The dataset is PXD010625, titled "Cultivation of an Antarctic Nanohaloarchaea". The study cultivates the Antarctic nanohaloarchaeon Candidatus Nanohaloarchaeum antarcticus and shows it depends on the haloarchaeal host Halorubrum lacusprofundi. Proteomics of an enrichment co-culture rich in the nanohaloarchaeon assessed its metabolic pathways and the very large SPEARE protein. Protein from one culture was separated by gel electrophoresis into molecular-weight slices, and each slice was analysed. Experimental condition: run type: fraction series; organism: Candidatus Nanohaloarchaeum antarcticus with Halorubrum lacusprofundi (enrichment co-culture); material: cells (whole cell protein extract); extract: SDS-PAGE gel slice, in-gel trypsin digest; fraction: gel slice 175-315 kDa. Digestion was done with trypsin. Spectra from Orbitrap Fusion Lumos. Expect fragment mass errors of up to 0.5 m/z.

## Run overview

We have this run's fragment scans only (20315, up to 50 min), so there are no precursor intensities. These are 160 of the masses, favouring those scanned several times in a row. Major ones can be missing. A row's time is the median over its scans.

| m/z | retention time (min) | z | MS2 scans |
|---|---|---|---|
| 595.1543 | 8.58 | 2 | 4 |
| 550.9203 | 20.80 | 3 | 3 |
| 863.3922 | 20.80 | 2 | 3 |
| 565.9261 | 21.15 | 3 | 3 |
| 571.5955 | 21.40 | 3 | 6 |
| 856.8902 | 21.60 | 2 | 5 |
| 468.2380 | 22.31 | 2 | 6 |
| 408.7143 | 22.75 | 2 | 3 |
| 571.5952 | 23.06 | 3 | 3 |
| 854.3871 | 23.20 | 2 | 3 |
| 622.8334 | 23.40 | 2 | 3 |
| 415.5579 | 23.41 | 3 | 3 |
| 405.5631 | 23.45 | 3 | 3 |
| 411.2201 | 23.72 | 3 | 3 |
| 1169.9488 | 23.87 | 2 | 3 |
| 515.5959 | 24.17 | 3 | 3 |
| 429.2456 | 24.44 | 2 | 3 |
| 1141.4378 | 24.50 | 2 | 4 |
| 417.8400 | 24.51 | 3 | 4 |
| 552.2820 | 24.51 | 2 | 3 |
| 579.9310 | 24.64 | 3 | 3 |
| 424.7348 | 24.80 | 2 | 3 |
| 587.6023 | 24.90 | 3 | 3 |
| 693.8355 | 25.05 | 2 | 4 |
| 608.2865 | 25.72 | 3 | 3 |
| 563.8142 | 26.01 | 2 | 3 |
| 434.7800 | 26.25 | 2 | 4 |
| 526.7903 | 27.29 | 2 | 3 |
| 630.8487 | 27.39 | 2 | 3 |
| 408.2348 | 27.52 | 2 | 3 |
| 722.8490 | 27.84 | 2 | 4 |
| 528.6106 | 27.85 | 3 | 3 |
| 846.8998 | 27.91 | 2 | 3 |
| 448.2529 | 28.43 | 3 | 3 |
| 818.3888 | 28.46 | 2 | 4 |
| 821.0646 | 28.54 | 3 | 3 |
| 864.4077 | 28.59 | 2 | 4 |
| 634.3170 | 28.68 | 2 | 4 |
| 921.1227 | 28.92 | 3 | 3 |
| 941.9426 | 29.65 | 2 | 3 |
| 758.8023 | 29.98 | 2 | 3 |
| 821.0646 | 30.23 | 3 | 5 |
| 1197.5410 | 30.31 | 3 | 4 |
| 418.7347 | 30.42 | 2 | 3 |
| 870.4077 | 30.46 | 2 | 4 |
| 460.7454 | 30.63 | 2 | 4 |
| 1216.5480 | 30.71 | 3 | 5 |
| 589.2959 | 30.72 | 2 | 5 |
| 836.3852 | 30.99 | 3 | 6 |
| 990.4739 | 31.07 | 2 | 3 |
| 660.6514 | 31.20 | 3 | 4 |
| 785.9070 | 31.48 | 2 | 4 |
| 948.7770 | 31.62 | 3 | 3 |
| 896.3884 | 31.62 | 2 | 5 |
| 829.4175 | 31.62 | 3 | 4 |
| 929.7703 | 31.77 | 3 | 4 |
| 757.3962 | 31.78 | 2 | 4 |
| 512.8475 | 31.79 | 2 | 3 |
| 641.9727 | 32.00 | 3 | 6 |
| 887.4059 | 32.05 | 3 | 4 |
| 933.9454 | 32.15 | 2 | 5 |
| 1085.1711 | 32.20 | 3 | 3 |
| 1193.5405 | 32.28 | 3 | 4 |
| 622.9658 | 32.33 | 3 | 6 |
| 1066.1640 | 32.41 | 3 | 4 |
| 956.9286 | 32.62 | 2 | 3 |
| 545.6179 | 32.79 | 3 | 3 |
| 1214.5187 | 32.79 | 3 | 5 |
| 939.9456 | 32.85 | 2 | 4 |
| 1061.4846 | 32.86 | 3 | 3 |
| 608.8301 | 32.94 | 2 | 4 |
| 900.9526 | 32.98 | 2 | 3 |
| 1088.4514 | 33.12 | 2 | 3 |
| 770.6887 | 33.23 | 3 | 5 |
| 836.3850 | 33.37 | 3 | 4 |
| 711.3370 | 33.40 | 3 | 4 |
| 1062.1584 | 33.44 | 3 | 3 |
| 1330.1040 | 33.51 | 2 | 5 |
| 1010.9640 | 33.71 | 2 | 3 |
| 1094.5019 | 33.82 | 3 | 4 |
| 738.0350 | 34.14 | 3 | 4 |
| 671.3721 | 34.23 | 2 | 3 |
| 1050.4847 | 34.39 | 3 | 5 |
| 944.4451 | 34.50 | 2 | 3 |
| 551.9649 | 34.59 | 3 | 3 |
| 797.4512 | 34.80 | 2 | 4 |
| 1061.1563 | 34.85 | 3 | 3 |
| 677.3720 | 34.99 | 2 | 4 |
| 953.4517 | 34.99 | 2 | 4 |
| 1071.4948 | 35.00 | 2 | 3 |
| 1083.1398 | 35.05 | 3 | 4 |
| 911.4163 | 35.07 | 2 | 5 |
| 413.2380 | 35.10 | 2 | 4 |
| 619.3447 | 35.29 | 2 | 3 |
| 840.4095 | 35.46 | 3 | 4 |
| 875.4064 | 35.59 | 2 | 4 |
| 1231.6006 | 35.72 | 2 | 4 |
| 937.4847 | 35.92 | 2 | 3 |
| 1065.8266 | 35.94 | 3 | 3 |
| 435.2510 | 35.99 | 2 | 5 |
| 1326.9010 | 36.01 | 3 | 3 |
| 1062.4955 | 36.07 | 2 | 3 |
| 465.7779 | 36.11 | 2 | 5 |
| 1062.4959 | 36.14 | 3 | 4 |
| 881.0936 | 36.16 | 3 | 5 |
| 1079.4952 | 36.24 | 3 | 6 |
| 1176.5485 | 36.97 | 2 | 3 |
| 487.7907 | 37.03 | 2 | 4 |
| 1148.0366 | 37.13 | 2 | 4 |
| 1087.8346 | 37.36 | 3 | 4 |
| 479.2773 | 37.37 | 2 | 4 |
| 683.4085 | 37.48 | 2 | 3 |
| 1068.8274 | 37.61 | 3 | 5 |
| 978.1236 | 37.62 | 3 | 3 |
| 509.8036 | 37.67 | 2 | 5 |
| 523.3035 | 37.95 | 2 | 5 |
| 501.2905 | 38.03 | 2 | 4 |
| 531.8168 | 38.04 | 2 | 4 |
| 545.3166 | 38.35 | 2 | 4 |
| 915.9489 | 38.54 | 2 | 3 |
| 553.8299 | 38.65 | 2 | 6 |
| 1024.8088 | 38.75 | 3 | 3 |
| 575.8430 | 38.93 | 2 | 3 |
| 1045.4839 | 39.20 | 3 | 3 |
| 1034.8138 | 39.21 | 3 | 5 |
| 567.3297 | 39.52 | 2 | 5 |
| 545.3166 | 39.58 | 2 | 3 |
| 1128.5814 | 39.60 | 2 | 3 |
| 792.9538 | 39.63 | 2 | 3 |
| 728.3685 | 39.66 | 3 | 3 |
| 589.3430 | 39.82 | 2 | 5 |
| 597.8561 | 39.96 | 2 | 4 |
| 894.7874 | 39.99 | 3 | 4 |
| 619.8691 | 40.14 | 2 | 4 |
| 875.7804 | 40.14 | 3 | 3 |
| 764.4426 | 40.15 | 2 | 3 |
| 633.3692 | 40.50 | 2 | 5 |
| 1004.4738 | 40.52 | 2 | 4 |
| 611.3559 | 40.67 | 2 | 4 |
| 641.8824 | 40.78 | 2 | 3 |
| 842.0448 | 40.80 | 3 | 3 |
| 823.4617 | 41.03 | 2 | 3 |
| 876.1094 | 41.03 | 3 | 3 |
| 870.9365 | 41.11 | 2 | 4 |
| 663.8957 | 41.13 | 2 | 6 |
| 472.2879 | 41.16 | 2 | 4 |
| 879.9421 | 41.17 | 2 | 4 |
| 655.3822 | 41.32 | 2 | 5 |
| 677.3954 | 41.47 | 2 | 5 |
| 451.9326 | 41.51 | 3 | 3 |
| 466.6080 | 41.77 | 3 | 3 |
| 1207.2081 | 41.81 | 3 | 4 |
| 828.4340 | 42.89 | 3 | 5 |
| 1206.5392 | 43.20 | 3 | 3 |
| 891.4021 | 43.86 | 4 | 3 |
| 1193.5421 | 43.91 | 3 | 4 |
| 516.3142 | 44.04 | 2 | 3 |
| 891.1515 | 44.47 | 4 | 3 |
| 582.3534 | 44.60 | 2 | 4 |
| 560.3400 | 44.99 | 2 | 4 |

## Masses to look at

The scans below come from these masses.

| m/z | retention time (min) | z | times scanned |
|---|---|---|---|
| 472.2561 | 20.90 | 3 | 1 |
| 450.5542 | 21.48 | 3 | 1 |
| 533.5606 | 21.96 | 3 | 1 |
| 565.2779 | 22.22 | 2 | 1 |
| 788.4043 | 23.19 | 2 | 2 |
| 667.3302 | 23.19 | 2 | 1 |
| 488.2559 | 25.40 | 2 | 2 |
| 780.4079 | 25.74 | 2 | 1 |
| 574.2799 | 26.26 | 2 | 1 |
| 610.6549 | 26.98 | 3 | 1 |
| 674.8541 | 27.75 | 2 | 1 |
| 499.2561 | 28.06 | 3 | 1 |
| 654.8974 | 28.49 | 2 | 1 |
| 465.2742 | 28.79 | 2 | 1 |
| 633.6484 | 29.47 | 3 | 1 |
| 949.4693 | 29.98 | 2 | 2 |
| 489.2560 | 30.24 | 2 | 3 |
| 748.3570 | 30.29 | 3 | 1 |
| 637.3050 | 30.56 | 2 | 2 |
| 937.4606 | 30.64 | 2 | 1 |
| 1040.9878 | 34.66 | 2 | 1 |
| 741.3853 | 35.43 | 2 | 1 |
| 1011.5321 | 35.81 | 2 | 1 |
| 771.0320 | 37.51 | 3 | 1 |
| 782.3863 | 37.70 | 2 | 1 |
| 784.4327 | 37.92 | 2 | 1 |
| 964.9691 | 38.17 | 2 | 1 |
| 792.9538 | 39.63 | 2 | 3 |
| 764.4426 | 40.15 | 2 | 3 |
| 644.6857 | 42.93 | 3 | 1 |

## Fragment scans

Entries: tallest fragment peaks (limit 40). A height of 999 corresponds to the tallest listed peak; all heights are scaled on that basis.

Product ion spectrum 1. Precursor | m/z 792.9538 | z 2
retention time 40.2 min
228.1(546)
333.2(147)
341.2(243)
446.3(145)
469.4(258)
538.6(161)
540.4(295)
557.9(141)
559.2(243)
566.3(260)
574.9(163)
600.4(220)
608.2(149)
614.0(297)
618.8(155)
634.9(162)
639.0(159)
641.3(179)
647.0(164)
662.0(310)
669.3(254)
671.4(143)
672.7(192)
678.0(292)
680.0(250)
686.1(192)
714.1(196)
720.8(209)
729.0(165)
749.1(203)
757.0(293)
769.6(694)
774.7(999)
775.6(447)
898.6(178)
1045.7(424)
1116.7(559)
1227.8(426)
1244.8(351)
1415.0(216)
Fragment ions: 333.2 (y3 +EGK); 446.3 (y4 +I); 672.7 (y6 +IL); 769.6 (y7 +P); 898.6 (y8 +E); 1045.7 (y9 +F); 1116.7 (y10 +A); 1244.8 (y11 +Q); 1415.0 (y13 +GI); 228.1 (b2 +[Carbamidomethyl]-LG); 341.2 (b3 +I); 469.4 (b4 +Q); 540.4 (b5 +A); 1227.8 (y11-NH3); 614.0 (y11-H2O 2+); 559.2 (y10 2+ or y5)
Likeliest peptide: [Carbamidomethyl]-LGIQAFEPILIEGK, 0.85; alternatively other, 0.15

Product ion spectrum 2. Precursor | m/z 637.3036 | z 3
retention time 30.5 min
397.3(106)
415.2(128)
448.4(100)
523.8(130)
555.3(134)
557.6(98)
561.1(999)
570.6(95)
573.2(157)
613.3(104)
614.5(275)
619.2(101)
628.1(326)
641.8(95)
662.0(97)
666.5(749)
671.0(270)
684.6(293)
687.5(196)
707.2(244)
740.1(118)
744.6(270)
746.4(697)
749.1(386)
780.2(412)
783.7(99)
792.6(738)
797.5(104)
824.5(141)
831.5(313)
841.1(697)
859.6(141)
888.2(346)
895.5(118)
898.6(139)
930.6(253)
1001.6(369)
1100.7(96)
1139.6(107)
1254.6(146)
Fragment ions: 573.2 (y5); 687.5 (y6 +N); 824.5 (y7 +H); 895.5 (y8 +A); 448.4 (y8 2+); 1139.6 (y10 +DE); 570.6 (y10 2+); 1254.6 (y11 +D); 628.1 (y11 2+); 684.6 (y12 2+ +I); 749.1 (y13 2+ +E); 792.6 (y14 2+ +S); 841.1 (y15 2+ +P); 561.1 (y15 3+); 898.6 (y16 2+ +D); 555.3 (y5-H2O or y15-H2O 3+)
Likeliest peptide: IDPSEIDDEAHNVDIAR at M+1, 0.99

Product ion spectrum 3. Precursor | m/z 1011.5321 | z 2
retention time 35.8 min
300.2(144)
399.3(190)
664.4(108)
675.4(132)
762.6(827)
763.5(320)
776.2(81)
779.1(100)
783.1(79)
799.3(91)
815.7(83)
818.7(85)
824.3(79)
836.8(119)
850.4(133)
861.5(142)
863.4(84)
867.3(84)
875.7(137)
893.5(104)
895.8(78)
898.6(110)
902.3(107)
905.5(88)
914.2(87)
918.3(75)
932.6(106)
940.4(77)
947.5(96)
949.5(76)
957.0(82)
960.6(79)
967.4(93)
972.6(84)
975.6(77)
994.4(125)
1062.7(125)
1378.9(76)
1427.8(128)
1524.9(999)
Fragment ions: 675.4 (y6); 762.6 (y7 +S); 861.5 (y8 +V); 960.6 (y9 +V); 1427.8 (y13); 1524.9 (y14 +P); 300.2 (b3 +GLE); 399.3 (b4 +V); 949.5 (b9); 1062.7 (b10 +L); 932.6 (b9-NH3); 664.4 (a7); 763.5 (y7 13C)
Likeliest peptide: GLEVVPPEQLVVSPDC[Carbamidomethyl]GVK, 0.99

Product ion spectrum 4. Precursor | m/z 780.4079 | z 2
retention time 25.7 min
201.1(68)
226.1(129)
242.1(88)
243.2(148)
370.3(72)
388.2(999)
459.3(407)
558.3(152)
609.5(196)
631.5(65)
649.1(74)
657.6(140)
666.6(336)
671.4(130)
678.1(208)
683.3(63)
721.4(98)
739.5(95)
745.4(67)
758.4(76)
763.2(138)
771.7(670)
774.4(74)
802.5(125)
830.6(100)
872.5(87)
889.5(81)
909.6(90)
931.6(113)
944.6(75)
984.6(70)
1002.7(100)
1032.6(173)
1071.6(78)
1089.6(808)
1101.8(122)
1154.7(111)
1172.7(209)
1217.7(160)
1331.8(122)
Fragment ions: 388.2 (y4); 459.3 (y5 +A); 558.3 (y6 +V); 671.4 (y7 +I); 802.5 (y8 +M); 931.6 (y9 +E); 1032.6 (y10 +T); 1089.6 (y11 +G); 1217.7 (y12 +K); 609.5 (y12 2+); 1331.8 (y13 +N); 666.6 (y13 2+); 758.4 (b7); 889.5 (b8 +M); 1002.7 (b9 +I); 1172.7 (b11 +VA); 370.3 (y4-H2O); 1071.6 (y11-H2O); 657.6 (y13-H2O 2+); 872.5 (b8-NH3); 984.6 (b9-H2O); 1154.7 (b11-H2O); 201.1 (a2); 771.7 (prec-H2O 2+)
Likeliest peptide: EVNKGTEMIVAPGSK, 0.99

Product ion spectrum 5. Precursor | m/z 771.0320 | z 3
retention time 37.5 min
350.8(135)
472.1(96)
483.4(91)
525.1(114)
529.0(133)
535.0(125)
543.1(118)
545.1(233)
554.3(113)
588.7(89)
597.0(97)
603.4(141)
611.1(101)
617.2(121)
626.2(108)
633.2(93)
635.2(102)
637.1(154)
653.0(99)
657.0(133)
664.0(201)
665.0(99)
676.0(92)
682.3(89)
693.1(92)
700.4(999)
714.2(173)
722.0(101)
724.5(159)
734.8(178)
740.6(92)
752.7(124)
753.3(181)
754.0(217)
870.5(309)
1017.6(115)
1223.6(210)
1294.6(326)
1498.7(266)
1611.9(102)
Fragment ions: 603.4 (y6); 700.4 (y7 +P); 350.8 (y7 2+); 870.5 (y9 +GL); 1017.6 (y10 +F); 545.1 (y11 2+ +A); 1223.6 (b11); 1294.6 (b12 +A); 1498.7 (b14 +FG); 1611.9 (b15 +L)
Likeliest peptide: GDDVLHPMGWDAFGLPAENAAK, 0.90

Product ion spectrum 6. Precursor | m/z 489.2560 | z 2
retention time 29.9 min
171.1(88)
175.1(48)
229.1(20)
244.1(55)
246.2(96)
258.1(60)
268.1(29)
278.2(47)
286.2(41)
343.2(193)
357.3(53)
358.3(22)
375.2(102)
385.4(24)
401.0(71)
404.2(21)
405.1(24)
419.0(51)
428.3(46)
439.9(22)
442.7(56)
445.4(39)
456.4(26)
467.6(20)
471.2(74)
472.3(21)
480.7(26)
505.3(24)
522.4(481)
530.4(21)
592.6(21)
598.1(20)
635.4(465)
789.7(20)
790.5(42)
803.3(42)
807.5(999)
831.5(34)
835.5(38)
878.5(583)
Fragment ions: 175.1 (y1 +R); 246.2 (y2 +A); 375.2 (y3 +E); 522.4 (y4 +F); 635.4 (y5 +L); 807.5 (y6 +D[Carbamidomethyl]); 404.2 (y6 2+); 878.5 (y7 +A); 439.9 (y7 2+); 171.1 (b2 +VA); 343.2 (b3 +D[Carbamidomethyl]); 803.3 (b7); 229.1 (y2-NH3); 357.3 (y3-H2O); 505.3 (y4-NH3)
Likeliest peptide: VAD[Carbamidomethyl]LFEAR, 0.90

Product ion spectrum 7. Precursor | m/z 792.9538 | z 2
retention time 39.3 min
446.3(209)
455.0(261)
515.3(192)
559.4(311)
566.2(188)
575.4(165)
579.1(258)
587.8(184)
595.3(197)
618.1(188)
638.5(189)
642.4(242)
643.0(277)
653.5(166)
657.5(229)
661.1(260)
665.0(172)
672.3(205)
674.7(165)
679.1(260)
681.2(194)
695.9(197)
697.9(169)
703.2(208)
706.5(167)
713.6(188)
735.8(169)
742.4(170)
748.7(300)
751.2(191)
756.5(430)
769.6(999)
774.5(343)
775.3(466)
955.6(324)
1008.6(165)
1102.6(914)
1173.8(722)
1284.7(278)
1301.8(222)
Fragment ions: 446.3 (y4); 559.4 (y5 +L); 769.6 (y7 +PI); 955.6 (y8 +E[Carbamidomethyl]); 1102.6 (y9 +F); 1173.8 (y10 +A); 1301.8 (y11 +Q); 1284.7 (y11-NH3); 1008.6 (b9-H2O)
Likeliest peptide: LGIQAFE[Carbamidomethyl]PILIEGK, 0.90

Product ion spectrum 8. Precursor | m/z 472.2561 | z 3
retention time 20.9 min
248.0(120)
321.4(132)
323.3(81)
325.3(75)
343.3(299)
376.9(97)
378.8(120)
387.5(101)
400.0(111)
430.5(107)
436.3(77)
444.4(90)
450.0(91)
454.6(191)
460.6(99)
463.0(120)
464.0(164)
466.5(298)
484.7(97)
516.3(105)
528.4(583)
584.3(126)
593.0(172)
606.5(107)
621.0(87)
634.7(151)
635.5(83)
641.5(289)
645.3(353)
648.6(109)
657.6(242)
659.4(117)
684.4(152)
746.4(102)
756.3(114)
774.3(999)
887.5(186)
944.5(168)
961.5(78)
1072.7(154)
Fragment ions: 343.3 (y3 +PVK); 528.4 (y5 +GK); 641.5 (y6 +L); 321.4 (y6 2+); 593.0 (y10 2+); 657.6 (y11 2+ +E); 516.3 (b4); 645.3 (b5 +E); 323.3 (b5 2+); 774.3 (b6 +E); 887.5 (b7 +L); 444.4 (b7 2+); 944.5 (b8 +G); 1072.7 (b9 +K); 325.3 (y3-H2O); 376.9 (y7-H2O 2+); 756.3 (b6-H2O); 378.8 (b6-H2O 2+); 464.0 (b8-H2O 2+); 466.5 (prec-H2O 3+)
Likeliest peptide: TEREEELGKPVK, 0.99

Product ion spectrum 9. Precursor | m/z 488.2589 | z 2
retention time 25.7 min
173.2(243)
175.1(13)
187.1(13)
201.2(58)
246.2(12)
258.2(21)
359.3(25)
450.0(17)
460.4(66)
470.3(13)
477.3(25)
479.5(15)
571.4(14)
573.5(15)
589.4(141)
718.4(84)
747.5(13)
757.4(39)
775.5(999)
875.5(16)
Fragment ions: 246.2 (y2 +AR); 359.3 (y3 +L); 460.4 (y4 +T); 589.4 (y5 +E); 718.4 (y6 +E); 775.5 (y7 +G); 201.2 (b2 +SL); 258.2 (b3 +G); 571.4 (y5-H2O); 757.4 (y7-H2O); 173.2 (a2)
Likeliest peptide: SLGEETLAR, 0.99

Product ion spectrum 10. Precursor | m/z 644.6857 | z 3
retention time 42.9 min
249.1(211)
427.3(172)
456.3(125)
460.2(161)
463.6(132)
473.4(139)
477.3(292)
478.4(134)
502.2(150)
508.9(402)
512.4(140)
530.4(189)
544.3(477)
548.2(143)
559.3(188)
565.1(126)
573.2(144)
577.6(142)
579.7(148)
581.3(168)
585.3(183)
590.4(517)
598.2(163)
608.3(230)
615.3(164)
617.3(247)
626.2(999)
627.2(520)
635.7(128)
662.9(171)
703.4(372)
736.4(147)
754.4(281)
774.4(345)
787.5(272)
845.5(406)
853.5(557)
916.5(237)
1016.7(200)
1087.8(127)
Fragment ions: 477.3 (y4); 590.4 (y5 +L); 703.4 (y6 +L); 774.4 (y7 +A); 845.5 (y8 +A); 916.5 (y9 +A); 754.4 (b9); 853.5 (b10 +V); 427.3 (b10 2+); 1016.7 (b11 +Y); 508.9 (b11 2+); 544.3 (b12 2+ +A); 615.3 (b14 2+ +AA); 460.2 (y4-NH3); 787.5 (y16-H2O 2+); 736.4 (b9-H2O); 662.9 (b15-H2O 2+)
Likeliest peptide: SPVGLAASAVYAAALLSNEK, 0.90

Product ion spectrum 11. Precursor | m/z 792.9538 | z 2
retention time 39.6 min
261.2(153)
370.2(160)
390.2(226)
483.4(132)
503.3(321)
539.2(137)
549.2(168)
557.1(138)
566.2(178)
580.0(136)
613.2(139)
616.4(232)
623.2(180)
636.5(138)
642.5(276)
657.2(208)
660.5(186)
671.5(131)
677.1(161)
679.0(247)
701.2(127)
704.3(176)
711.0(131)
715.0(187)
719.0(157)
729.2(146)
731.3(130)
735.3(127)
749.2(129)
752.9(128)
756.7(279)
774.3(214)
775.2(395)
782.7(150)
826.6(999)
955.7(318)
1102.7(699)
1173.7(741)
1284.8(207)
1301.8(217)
The same precursor as scan 7 and at about the same time. A modification may sit on another residue here, which would move the fragments between the two sites. The peaks in common include that scan's y8, y9, y10 and y11.
Fragment ions: 390.2 (y3 +E[Carbamidomethyl]GK); 503.3 (y4 +I); 616.4 (y5 +L); 826.6 (y7 +PI); 955.7 (y8 +E); 1102.7 (y9 +F); 1173.7 (y10 +A); 1301.8 (y11 +Q); 483.4 (b5); 1284.8 (y11-NH3); 642.5 (y11-H2O 2+)
Likeliest peptide: LGIQAFEPILIE[Carbamidomethyl]GK, 0.65; alternatively LGIQAFEPILIEGK[Carbamidomethyl], 0.05; alternatively other, 0.30
The peaks do not settle the modification site.

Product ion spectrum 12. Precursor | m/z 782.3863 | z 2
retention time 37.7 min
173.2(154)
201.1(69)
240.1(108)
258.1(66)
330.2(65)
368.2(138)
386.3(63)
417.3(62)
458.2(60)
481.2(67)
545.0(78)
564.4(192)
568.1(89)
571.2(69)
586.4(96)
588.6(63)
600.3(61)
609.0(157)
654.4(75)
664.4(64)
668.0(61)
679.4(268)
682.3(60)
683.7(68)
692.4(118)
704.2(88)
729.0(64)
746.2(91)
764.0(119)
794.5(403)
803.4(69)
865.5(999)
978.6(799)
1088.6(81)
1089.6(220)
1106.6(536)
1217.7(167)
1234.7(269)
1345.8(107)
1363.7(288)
Fragment ions: 417.3 (y3 +IER); 564.4 (y4 +F); 679.4 (y5 +D); 794.5 (y6 +D); 865.5 (y7 +A); 978.6 (y8 +L); 1106.6 (y9 +Q); 1234.7 (y10 +Q); 1363.7 (y11 +E); 201.1 (b2 +SI); 330.2 (b3 +E); 458.2 (b4 +Q); 586.4 (b5 +Q); 1088.6 (y9-H2O); 1089.6 (y9-NH3); 545.0 (y9-H2O 2+); 1217.7 (y10-NH3); 609.0 (y10-H2O 2+); 1345.8 (y11-H2O); 173.2 (a2)
Likeliest peptide: SIEQQLADDFIER, 0.99

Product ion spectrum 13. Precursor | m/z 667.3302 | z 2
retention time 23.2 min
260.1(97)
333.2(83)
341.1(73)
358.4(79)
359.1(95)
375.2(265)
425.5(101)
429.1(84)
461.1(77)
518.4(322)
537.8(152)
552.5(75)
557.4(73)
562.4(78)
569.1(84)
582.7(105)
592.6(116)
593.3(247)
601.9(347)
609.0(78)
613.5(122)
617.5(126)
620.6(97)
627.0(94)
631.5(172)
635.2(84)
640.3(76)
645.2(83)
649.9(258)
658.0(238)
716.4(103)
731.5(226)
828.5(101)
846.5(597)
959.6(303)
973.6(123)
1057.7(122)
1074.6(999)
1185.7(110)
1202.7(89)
Fragment ions: 333.2 (y3 +TGR); 518.4 (y5 +GK); 617.5 (y6 +V); 731.5 (y7 +N); 846.5 (y8 +D); 959.6 (y9 +I); 1074.6 (y10 +D); 537.8 (y10 2+); 1202.7 (y11 +Q); 601.9 (y11 2+); 260.1 (b2 +MQ); 375.2 (b3 +D); 828.5 (y8-H2O); 1057.7 (y10-NH3); 1185.7 (y11-NH3); 358.4 (b3-NH3); 973.6 (a9)
Likeliest peptide: MQDIDNVGKTGR, 0.99

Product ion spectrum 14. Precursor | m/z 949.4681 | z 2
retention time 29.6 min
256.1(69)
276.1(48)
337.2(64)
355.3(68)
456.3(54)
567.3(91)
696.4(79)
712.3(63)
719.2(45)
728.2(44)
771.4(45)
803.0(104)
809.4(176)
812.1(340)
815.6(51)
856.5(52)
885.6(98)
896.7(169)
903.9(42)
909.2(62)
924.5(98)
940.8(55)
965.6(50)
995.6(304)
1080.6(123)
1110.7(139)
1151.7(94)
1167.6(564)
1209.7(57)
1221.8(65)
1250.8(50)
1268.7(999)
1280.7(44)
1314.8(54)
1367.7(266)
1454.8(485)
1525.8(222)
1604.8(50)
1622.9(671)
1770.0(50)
Fragment ions: 567.3 (y4); 696.4 (y5 +E); 809.4 (y6 +L); 924.5 (y7 +D); 995.6 (y8 +A); 1110.7 (y9 +D); 1167.6 (y10 +G); 1268.7 (y11 +T); 1367.7 (y12 +V); 1454.8 (y13 +S); 728.2 (y13 2+); 1525.8 (y14 +A); 1622.9 (y15 +P); 812.1 (y15 2+); 1770.0 (y16 +F); 276.1 (b2 +KF); 1250.8 (y11-H2O); 1604.8 (y15-H2O); 803.0 (y15-H2O 2+); 355.3 (b3-H2O); 771.4 (b8-NH3); 1314.8 (b13-NH3); 885.6 (y16 2+ or b9-H2O)
Likeliest peptide: KFPASVTGDADLETQYR, 0.99

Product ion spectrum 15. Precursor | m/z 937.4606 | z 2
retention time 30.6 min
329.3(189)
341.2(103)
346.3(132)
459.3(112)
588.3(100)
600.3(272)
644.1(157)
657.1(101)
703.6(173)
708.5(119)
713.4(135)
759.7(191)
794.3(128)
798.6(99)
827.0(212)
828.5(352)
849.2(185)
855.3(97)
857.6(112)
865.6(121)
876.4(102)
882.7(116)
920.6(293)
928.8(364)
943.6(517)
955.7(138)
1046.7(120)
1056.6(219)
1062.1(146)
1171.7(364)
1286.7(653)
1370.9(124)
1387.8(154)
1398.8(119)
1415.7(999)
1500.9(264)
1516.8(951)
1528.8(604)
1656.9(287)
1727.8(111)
Fragment ions: 346.3 (y3 +QAK); 459.3 (y4 +I); 1046.7 (y9); 600.3 (b5); 713.4 (b6 +L); 828.5 (b7 +D); 1415.7 (b12); 708.5 (b12 2+); 1528.8 (b13 +I); 1656.9 (b14 +Q); 1727.8 (b15 +A); 329.3 (y3-NH3); 1398.8 (b12-NH3); 1387.8 (a12); 928.8 (prec-H2O 2+)
Likeliest peptide: RLQSDLDELDDDIQAK, 0.90

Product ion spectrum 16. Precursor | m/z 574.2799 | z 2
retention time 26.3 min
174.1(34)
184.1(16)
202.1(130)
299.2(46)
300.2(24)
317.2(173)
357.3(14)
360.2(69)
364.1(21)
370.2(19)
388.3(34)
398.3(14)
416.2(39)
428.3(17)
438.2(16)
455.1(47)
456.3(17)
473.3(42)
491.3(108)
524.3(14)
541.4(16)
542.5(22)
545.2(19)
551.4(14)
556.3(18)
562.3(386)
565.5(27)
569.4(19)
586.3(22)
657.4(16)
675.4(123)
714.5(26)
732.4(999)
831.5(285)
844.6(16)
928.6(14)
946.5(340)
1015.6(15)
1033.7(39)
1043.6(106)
Fragment ions: 360.2 (y3 +GQR); 491.3 (y4 +M); 562.3 (y5 +A); 675.4 (y6 +I); 732.4 (y7 +G); 831.5 (y8 +V); 946.5 (y9 +D); 1033.7 (y10 +S); 202.1 (b2 +NS); 317.2 (b3 +D); 416.2 (b4 +V); 586.3 (b6 +GI); 714.5 (y7-H2O); 928.6 (y9-H2O); 1015.6 (y10-H2O); 184.1 (b2-H2O); 299.2 (b3-H2O); 398.3 (b4-H2O); 455.1 (b5-H2O); 174.1 (a2); 388.3 (a4); 565.5 (prec-H2O 2+)
Likeliest peptide: NSDVGIAMGQR, 0.99

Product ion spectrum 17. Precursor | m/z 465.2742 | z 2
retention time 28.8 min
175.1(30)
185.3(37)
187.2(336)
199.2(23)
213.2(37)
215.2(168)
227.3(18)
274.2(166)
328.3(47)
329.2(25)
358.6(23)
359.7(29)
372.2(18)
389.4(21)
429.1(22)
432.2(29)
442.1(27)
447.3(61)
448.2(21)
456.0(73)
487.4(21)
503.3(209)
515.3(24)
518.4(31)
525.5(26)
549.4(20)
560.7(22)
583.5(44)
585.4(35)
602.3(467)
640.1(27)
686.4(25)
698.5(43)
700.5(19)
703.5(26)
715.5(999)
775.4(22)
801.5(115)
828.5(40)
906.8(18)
Fragment ions: 175.1 (y1 +R); 274.2 (y2 +V); 389.4 (y3 +D); 503.3 (y4 +N); 602.3 (y5 +V); 715.5 (y6 +L); 828.5 (y7 +L); 215.2 (b2 +TL); 328.3 (b3 +L); 698.5 (y6-NH3); 187.2 (a2)
Likeliest peptide: TLLVNDVR, 0.99

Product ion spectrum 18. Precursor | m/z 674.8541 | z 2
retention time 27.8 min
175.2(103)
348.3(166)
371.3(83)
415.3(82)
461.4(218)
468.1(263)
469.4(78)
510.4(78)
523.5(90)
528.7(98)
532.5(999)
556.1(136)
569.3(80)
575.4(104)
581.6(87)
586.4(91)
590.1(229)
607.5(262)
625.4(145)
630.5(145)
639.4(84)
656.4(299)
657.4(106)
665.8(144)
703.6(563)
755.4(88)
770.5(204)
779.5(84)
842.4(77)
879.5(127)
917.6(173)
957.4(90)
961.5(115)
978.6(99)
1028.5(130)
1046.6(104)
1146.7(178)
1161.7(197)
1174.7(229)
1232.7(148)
Fragment ions: 175.2 (y1 +R); 371.3 (y3 +PV); 468.1 (y7 2+); 532.5 (y8 2+ +E); 590.1 (y9 2+ +D); 625.4 (y10 2+ +A); 415.3 (b4); 978.6 (b8); 1174.7 (b10 +PV); 510.4 (y4-NH3); 1046.6 (y8-NH3); 961.5 (b8-NH3); 665.8 (prec-H2O 2+)
Likeliest peptide: VADEFYPRPVR, 0.99

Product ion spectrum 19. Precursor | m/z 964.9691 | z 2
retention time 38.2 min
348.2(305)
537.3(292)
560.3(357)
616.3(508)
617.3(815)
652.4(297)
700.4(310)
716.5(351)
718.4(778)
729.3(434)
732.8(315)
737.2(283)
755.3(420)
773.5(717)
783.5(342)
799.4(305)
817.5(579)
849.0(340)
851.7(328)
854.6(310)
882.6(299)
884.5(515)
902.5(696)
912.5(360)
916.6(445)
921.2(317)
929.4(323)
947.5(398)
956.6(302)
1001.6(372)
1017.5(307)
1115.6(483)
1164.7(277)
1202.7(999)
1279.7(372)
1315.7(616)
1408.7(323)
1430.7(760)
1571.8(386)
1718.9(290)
Fragment ions: 348.2 (y4); 560.3 (y6 +PN[Deamidated]); 617.3 (y7 +G); 718.4 (y8 +T); 817.5 (y9 +V); 916.6 (y10 +V); 1017.5 (y11 +T); 1164.7 (y12 +F); 1279.7 (y13 +D); 1408.7 (y14 +E); 1571.8 (y15 +Y); 1718.9 (y16 +F); 912.5 (b7); 737.2 (a6); 884.5 (a7)
Likeliest peptide: IPFYEDFTVVTGPN[Deamidated]GSGK, 0.95

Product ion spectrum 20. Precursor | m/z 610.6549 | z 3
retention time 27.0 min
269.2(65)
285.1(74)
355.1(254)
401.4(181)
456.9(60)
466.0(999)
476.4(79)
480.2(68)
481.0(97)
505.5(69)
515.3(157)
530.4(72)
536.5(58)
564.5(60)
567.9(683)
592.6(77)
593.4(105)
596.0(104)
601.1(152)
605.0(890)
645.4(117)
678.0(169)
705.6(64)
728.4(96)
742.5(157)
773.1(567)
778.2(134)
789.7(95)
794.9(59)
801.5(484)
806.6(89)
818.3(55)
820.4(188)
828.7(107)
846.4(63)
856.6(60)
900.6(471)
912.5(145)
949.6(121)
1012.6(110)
Fragment ions: 476.4 (y4); 801.5 (y7 +PVE); 401.4 (y7 2+); 900.6 (y8 +V); 773.1 (y13 2+); 567.9 (y14 3+ +R); 530.4 (b4); 466.0 (b7 2+ +RED); 515.3 (b8 2+ +V); 678.0 (b11 2+ +PVE); 728.4 (b12 2+ +T); 778.2 (b13 2+ +V); 828.7 (b14 2+ +T); 269.2 (b2-NH3); 912.5 (b7-H2O); 456.9 (b7-H2O 2+); 605.0 (prec-H2O 3+)
Likeliest peptide: ERPFREDVPVETVTR, 0.99

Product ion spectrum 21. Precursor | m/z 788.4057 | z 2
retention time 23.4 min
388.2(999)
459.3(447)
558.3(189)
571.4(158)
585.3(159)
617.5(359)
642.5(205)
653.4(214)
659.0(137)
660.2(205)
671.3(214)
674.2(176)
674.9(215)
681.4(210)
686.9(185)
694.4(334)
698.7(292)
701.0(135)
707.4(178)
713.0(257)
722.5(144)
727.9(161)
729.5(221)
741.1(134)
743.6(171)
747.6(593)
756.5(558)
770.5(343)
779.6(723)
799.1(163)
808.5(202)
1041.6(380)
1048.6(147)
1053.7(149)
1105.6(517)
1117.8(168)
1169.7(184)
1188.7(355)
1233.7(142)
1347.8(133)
Relative to scan 4, this peptide measures about 16.00 Da heavier. The peaks in common include that scan's y4, y5, y6 and y7. Moved by the same mass, divided by the ion's charge: that scan's b11 to 1188.7, y10 to 1048.6, y11 to 1105.6, y12 to 1233.7, y12 2+ to 617.5.
Fragment ions: 388.2 (y4); 459.3 (y5 +A); 558.3 (y6 +V); 671.3 (y7 +I); 1048.6 (y10 +TEM[Oxidation]); 1105.6 (y11 +G); 1233.7 (y12 +K); 617.5 (y12 2+); 1347.8 (y13 +N); 1188.7 (b11); 653.4 (y7-H2O); 779.6 (prec-H2O 2+)
Likeliest peptide: EVNKGTEM[Oxidation]IVAPGSK, 0.99

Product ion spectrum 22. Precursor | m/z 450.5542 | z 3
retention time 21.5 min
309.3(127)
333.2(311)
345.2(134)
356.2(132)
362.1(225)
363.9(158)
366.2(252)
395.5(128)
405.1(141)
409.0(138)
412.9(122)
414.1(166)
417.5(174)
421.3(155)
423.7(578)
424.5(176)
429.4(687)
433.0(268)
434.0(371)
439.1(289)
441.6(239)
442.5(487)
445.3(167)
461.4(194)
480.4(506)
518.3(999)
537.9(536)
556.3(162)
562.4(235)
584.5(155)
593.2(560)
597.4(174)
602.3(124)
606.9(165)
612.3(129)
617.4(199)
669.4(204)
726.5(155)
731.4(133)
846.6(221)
Compared with scan 13, this peptide measures about 15.99 Da heavier. The peaks in common include that scan's y3, y5, y6, y7, y8 and y10 2+.
Fragment ions: 333.2 (y3 +TGR); 461.4 (y4 +K); 518.3 (y5 +G); 617.4 (y6 +V); 309.3 (y6 2+); 731.4 (y7 +N); 366.2 (y7 2+); 846.6 (y8 +D); 423.7 (y8 2+); 480.4 (y9 2+ +I); 537.9 (y10 2+ +D)
Likeliest peptide: M[Oxidation]QDIDNVGKTGR, 0.99

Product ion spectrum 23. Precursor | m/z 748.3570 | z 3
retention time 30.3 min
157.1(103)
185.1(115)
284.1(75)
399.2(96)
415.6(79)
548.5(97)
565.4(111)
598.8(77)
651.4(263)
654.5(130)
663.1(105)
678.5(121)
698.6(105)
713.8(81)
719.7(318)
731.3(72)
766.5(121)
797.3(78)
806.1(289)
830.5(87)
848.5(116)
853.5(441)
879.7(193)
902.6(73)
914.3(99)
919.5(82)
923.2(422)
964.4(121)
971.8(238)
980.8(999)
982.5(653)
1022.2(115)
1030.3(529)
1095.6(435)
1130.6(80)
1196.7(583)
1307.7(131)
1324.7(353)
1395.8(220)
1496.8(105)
Fragment ions: 651.4 (y5); 766.5 (y6 +D); 853.5 (y7 +S); 982.5 (y8 +E); 1095.6 (y9 +L); 548.5 (y9 2+); 1196.7 (y10 +T); 598.8 (y10 2+); 1324.7 (y11 +Q); 663.1 (y11 2+); 1395.8 (y12 +A); 698.6 (y12 2+); 1496.8 (y13 +T); 806.1 (y14 2+ +N); 879.7 (y15 2+ +F); 923.2 (y16 2+ +S); 980.8 (y17 2+ +D); 1030.3 (y18 2+ +V); 719.7 (y19 3+ +P); 185.1 (b2 +SP); 284.1 (b3 +V); 399.2 (b4 +D); 848.5 (b8); 919.5 (b9 +A); 964.4 (y8-H2O); 1307.7 (y11-NH3); 971.8 (y17-H2O 2+); 830.5 (b8-H2O); 902.6 (b9-NH3); 1130.6 (b11-H2O); 157.1 (a2); 713.8 (y19-H2O 3+ or y19-NH3 3+)
Likeliest peptide: SPVDSFNTAQTLESDGQKYR, 0.99

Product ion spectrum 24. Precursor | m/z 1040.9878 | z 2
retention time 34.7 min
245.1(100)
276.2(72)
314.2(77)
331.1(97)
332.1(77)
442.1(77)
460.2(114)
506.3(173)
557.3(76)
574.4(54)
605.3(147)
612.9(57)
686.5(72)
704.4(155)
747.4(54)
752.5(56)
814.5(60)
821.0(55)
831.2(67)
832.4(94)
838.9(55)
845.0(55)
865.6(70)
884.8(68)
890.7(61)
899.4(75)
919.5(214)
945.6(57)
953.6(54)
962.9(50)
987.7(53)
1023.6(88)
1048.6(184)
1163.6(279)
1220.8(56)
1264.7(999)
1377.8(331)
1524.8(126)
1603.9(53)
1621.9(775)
Fragment ions: 276.2 (y2 +TR); 506.3 (y4 +TE); 605.3 (y5 +V); 832.4 (y7 +QV); 919.5 (y8 +S); 1048.6 (y9 +E); 1163.6 (y10 +D); 1264.7 (y11 +T); 1377.8 (y12 +I); 1524.8 (y13 +F); 1621.9 (y14 +P); 460.2 (b4); 557.3 (b5 +P); 814.5 (y7-H2O); 1603.9 (y14-H2O); 314.2 (b3-H2O); 442.1 (b4-H2O); 704.4 (y6 or b6)
Likeliest peptide: [Acetyl]-SSDQPFITDESQVVTETR, 0.99

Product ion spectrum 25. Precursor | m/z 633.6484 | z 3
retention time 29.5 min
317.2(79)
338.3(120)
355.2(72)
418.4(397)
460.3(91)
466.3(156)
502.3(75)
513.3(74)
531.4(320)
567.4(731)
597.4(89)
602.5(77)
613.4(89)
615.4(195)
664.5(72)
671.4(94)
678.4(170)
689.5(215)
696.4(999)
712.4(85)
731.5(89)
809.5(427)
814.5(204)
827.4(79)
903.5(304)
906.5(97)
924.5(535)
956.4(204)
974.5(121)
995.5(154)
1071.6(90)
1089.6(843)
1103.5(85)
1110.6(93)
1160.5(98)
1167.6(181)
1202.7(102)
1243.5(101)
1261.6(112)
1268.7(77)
Fragment ions: 338.3 (y2 +YR); 466.3 (y3 +Q); 567.4 (y4 +T); 696.4 (y5 +E); 809.5 (y6 +L); 924.5 (y7 +D); 995.5 (y8 +A); 1110.6 (y9 +D); 1167.6 (y10 +G); 1268.7 (y11 +T); 531.4 (b5); 731.5 (b7 +VT); 903.5 (b9 +GD); 974.5 (b10 +A); 1089.6 (b11 +D); 1202.7 (b12 +L); 678.4 (y5-H2O); 906.5 (y7-H2O); 355.2 (b3-H2O); 513.3 (b5-H2O); 613.4 (b6-NH3); 1071.6 (b11-H2O)
Likeliest peptide: KFPASVTGDADLETQYR at M+1, 0.99

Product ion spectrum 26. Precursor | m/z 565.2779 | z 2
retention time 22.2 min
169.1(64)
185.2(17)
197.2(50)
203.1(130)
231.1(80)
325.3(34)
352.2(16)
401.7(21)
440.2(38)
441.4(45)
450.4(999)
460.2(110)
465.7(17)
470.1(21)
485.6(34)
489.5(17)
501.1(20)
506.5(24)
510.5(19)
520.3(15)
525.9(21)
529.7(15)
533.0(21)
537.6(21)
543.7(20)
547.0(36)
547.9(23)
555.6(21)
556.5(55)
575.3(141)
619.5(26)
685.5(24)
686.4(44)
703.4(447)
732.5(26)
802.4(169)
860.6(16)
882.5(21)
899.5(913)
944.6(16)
Fragment ions: 460.2 (y4); 575.3 (y5 +D); 703.4 (y6 +Q); 802.4 (y7 +V); 401.7 (y7 2+); 899.5 (y8 +P); 450.4 (y8 2+); 231.1 (b2 +TE); 685.5 (y6-H2O); 686.4 (y6-NH3); 882.5 (y8-NH3); 203.1 (a2); 556.5 (prec-H2O 2+)
Likeliest peptide: TEPVQDGVER, 0.99

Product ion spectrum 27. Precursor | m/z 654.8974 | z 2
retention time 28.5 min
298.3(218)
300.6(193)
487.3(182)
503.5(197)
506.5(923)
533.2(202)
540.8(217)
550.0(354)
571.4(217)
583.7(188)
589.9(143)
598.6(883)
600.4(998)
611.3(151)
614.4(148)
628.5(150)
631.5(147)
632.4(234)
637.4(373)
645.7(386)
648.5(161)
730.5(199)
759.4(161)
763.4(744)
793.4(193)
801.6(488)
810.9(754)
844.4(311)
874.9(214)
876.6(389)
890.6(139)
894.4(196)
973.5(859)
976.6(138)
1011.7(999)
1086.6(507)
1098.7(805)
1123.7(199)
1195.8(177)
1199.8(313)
Fragment ions: 503.5 (y4); 631.5 (y5 +Q); 730.5 (y6 +V); 801.6 (y7 +A); 1011.7 (y9 +PI); 506.5 (y9 2+); 1098.7 (y10 +S); 550.0 (y10 2+); 1195.8 (y11 +P); 598.6 (y11 2+); 298.3 (b3 +LPS); 614.4 (y5-NH3); 645.7 (prec-H2O 2+)
Likeliest peptide: LPSPIAVQVKEK, 0.99

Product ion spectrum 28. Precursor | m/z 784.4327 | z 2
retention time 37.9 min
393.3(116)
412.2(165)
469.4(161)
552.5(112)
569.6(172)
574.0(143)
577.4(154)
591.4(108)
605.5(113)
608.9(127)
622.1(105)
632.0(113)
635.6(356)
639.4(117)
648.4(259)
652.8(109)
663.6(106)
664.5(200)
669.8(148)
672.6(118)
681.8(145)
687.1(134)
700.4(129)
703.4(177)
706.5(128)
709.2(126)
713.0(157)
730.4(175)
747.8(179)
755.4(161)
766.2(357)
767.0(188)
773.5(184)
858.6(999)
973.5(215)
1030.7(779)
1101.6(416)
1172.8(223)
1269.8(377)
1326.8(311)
Fragment ions: 393.3 (y3 +FAR); 577.4 (y5 +LA); 648.4 (y6 +A); 858.6 (y8 +PI); 973.5 (y9 +D); 1030.7 (y10 +G); 1101.6 (y11 +A); 1172.8 (y12 +A); 1269.8 (y13 +P); 635.6 (y13 2+); 1326.8 (y14 +G)
Likeliest peptide: AAVGPAAGDPIALAFAR, 0.99

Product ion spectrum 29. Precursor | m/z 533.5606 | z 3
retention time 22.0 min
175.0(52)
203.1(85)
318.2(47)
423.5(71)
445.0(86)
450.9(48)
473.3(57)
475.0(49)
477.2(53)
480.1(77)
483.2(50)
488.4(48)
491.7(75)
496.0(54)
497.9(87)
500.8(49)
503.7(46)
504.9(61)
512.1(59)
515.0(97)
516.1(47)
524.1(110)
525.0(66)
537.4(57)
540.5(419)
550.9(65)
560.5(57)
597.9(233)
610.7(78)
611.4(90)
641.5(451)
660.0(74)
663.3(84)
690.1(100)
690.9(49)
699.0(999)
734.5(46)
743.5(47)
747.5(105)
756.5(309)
Fragment ions: 537.4 (y4); 540.5 (y9 2+); 597.9 (y10 2+ +D); 641.5 (y11 2+ +S); 699.0 (y12 2+ +D); 756.5 (y13 2+ +D); 203.1 (b2 +SD); 318.2 (b3 +D); 690.1 (y12-H2O 2+); 747.5 (b7 or y13-H2O 2+)
Likeliest peptide: SDDSDAREGEQSFR, 0.99

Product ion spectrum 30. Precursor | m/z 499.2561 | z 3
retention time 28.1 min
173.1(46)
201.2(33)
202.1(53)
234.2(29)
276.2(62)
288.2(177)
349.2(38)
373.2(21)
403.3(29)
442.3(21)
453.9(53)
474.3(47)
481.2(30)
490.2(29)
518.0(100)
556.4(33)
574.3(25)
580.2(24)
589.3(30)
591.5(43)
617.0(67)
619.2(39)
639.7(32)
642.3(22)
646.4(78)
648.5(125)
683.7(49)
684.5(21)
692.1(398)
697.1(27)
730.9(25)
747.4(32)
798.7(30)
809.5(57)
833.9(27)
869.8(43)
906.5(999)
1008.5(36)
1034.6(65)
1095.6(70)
Fragment ions: 288.2 (y2 +LR); 403.3 (y3 +D); 474.3 (y4 +A); 589.3 (y5 +D); 646.4 (y6 +G); 809.5 (y7 +Y); 906.5 (y8 +P); 453.9 (y8 2+); 1034.6 (y9 +K); 518.0 (y9 2+); 591.5 (y10 2+ +F); 648.5 (y11 2+ +N); 692.1 (y12 2+ +S); 201.2 (b2 +LS); 173.1 (a2)
Likeliest peptide: LSNFKPYGDADLR, 0.99

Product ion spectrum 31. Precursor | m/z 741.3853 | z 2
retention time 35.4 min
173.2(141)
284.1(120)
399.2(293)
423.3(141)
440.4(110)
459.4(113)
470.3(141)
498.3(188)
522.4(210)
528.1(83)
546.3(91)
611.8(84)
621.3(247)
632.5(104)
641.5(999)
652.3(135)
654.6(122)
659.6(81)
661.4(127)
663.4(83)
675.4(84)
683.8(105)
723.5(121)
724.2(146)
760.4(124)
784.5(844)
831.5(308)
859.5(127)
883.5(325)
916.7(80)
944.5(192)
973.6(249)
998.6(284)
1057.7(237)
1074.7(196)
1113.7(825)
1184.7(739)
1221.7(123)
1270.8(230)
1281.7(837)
Fragment ions: 423.3 (y3 +TFR); 522.4 (y4 +V); 621.3 (y5 +V); 784.5 (y6 +Y); 883.5 (y7 +V); 998.6 (y8 +D); 1113.7 (y9 +D); 1184.7 (y10 +A); 1281.7 (y11 +P); 641.5 (y11 2+); 632.5 (y11-H2O 2+); 173.2 (a2)
Likeliest peptide: SIPADDVYVVTFR, 0.99

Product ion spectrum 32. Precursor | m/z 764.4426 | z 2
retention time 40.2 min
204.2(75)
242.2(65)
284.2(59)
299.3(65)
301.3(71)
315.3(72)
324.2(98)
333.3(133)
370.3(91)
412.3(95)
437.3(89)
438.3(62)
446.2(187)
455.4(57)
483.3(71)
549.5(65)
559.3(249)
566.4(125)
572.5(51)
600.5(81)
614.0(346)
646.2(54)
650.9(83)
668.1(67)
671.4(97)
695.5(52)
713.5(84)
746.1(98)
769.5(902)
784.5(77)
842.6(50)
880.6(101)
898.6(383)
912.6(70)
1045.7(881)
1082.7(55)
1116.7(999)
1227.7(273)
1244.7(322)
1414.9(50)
Relative to scan 1, this peptide measures about 57.02 Da lighter. Recurring here: that scan's y3, y4, y7, y8, y9, y10, y11 and y13. Moved by the same mass: scan 1's b3 to 284.2, b4 to 412.3, b5 to 483.3.
Fragment ions: 204.2 (y2 +GK); 333.3 (y3 +E); 446.2 (y4 +I); 559.3 (y5 +L); 769.5 (y7 +PI); 898.6 (y8 +E); 1045.7 (y9 +F); 1116.7 (y10 +A); 1244.7 (y11 +Q); 1414.9 (y13 +GI); 284.2 (b3 +LGI); 412.3 (b4 +Q); 483.3 (b5 +A); 1082.7 (b10); 315.3 (y3-H2O); 880.6 (y8-H2O); 1227.7 (y11-NH3); 614.0 (y11-H2O 2+); 455.4 (a5)
Likeliest peptide: LGIQAFEPILIEGK, 0.99

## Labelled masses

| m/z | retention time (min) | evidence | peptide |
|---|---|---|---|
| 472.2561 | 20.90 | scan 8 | TEREEELGKPVK |
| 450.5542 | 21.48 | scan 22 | M[Oxidation]QDIDNVGKTGR |
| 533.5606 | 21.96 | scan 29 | SDDSDAREGEQSFR |
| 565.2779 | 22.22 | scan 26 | TEPVQDGVER |
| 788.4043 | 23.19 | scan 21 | EVNKGTEM[Oxidation]IVAPGSK |
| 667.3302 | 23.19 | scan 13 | MQDIDNVGKTGR |
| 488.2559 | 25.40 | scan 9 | SLGEETLAR |
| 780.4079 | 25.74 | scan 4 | EVNKGTEMIVAPGSK |
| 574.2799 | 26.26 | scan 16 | NSDVGIAMGQR |
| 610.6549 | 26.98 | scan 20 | ERPFREDVPVETVTR |
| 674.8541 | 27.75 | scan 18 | VADEFYPRPVR |
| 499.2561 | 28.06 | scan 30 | LSNFKPYGDADLR |
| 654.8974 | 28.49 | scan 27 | LPSPIAVQVKEK |
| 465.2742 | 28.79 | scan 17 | TLLVNDVR |
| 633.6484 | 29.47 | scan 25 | KFPASVTGDADLETQYR at M+1 |
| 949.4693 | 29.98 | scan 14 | KFPASVTGDADLETQYR |
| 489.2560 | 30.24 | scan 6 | VAD[Carbamidomethyl]LFEAR |
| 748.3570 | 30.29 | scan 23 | SPVDSFNTAQTLESDGQKYR |
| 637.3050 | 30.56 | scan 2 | IDPSEIDDEAHNVDIAR at M+1 |
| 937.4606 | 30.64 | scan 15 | RLQSDLDELDDDIQAK |
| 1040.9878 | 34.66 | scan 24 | [Acetyl]-SSDQPFITDESQVVTETR |
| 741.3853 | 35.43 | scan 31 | SIPADDVYVVTFR |
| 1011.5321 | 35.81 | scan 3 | GLEVVPPEQLVVSPDC[Carbamidomethyl]GVK |
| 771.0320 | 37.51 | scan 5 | GDDVLHPMGWDAFGLPAENAAK |
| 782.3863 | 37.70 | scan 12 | SIEQQLADDFIER |
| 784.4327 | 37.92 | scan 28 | AAVGPAAGDPIALAFAR |
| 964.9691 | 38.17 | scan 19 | IPFYEDFTVVTGPN[Deamidated]GSGK |
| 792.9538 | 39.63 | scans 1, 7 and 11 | LGIQAFE[Carbamidomethyl]PILIEGK |
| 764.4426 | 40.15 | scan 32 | LGIQAFEPILIEGK |
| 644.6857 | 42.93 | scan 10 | SPVGLAASAVYAAALLSNEK |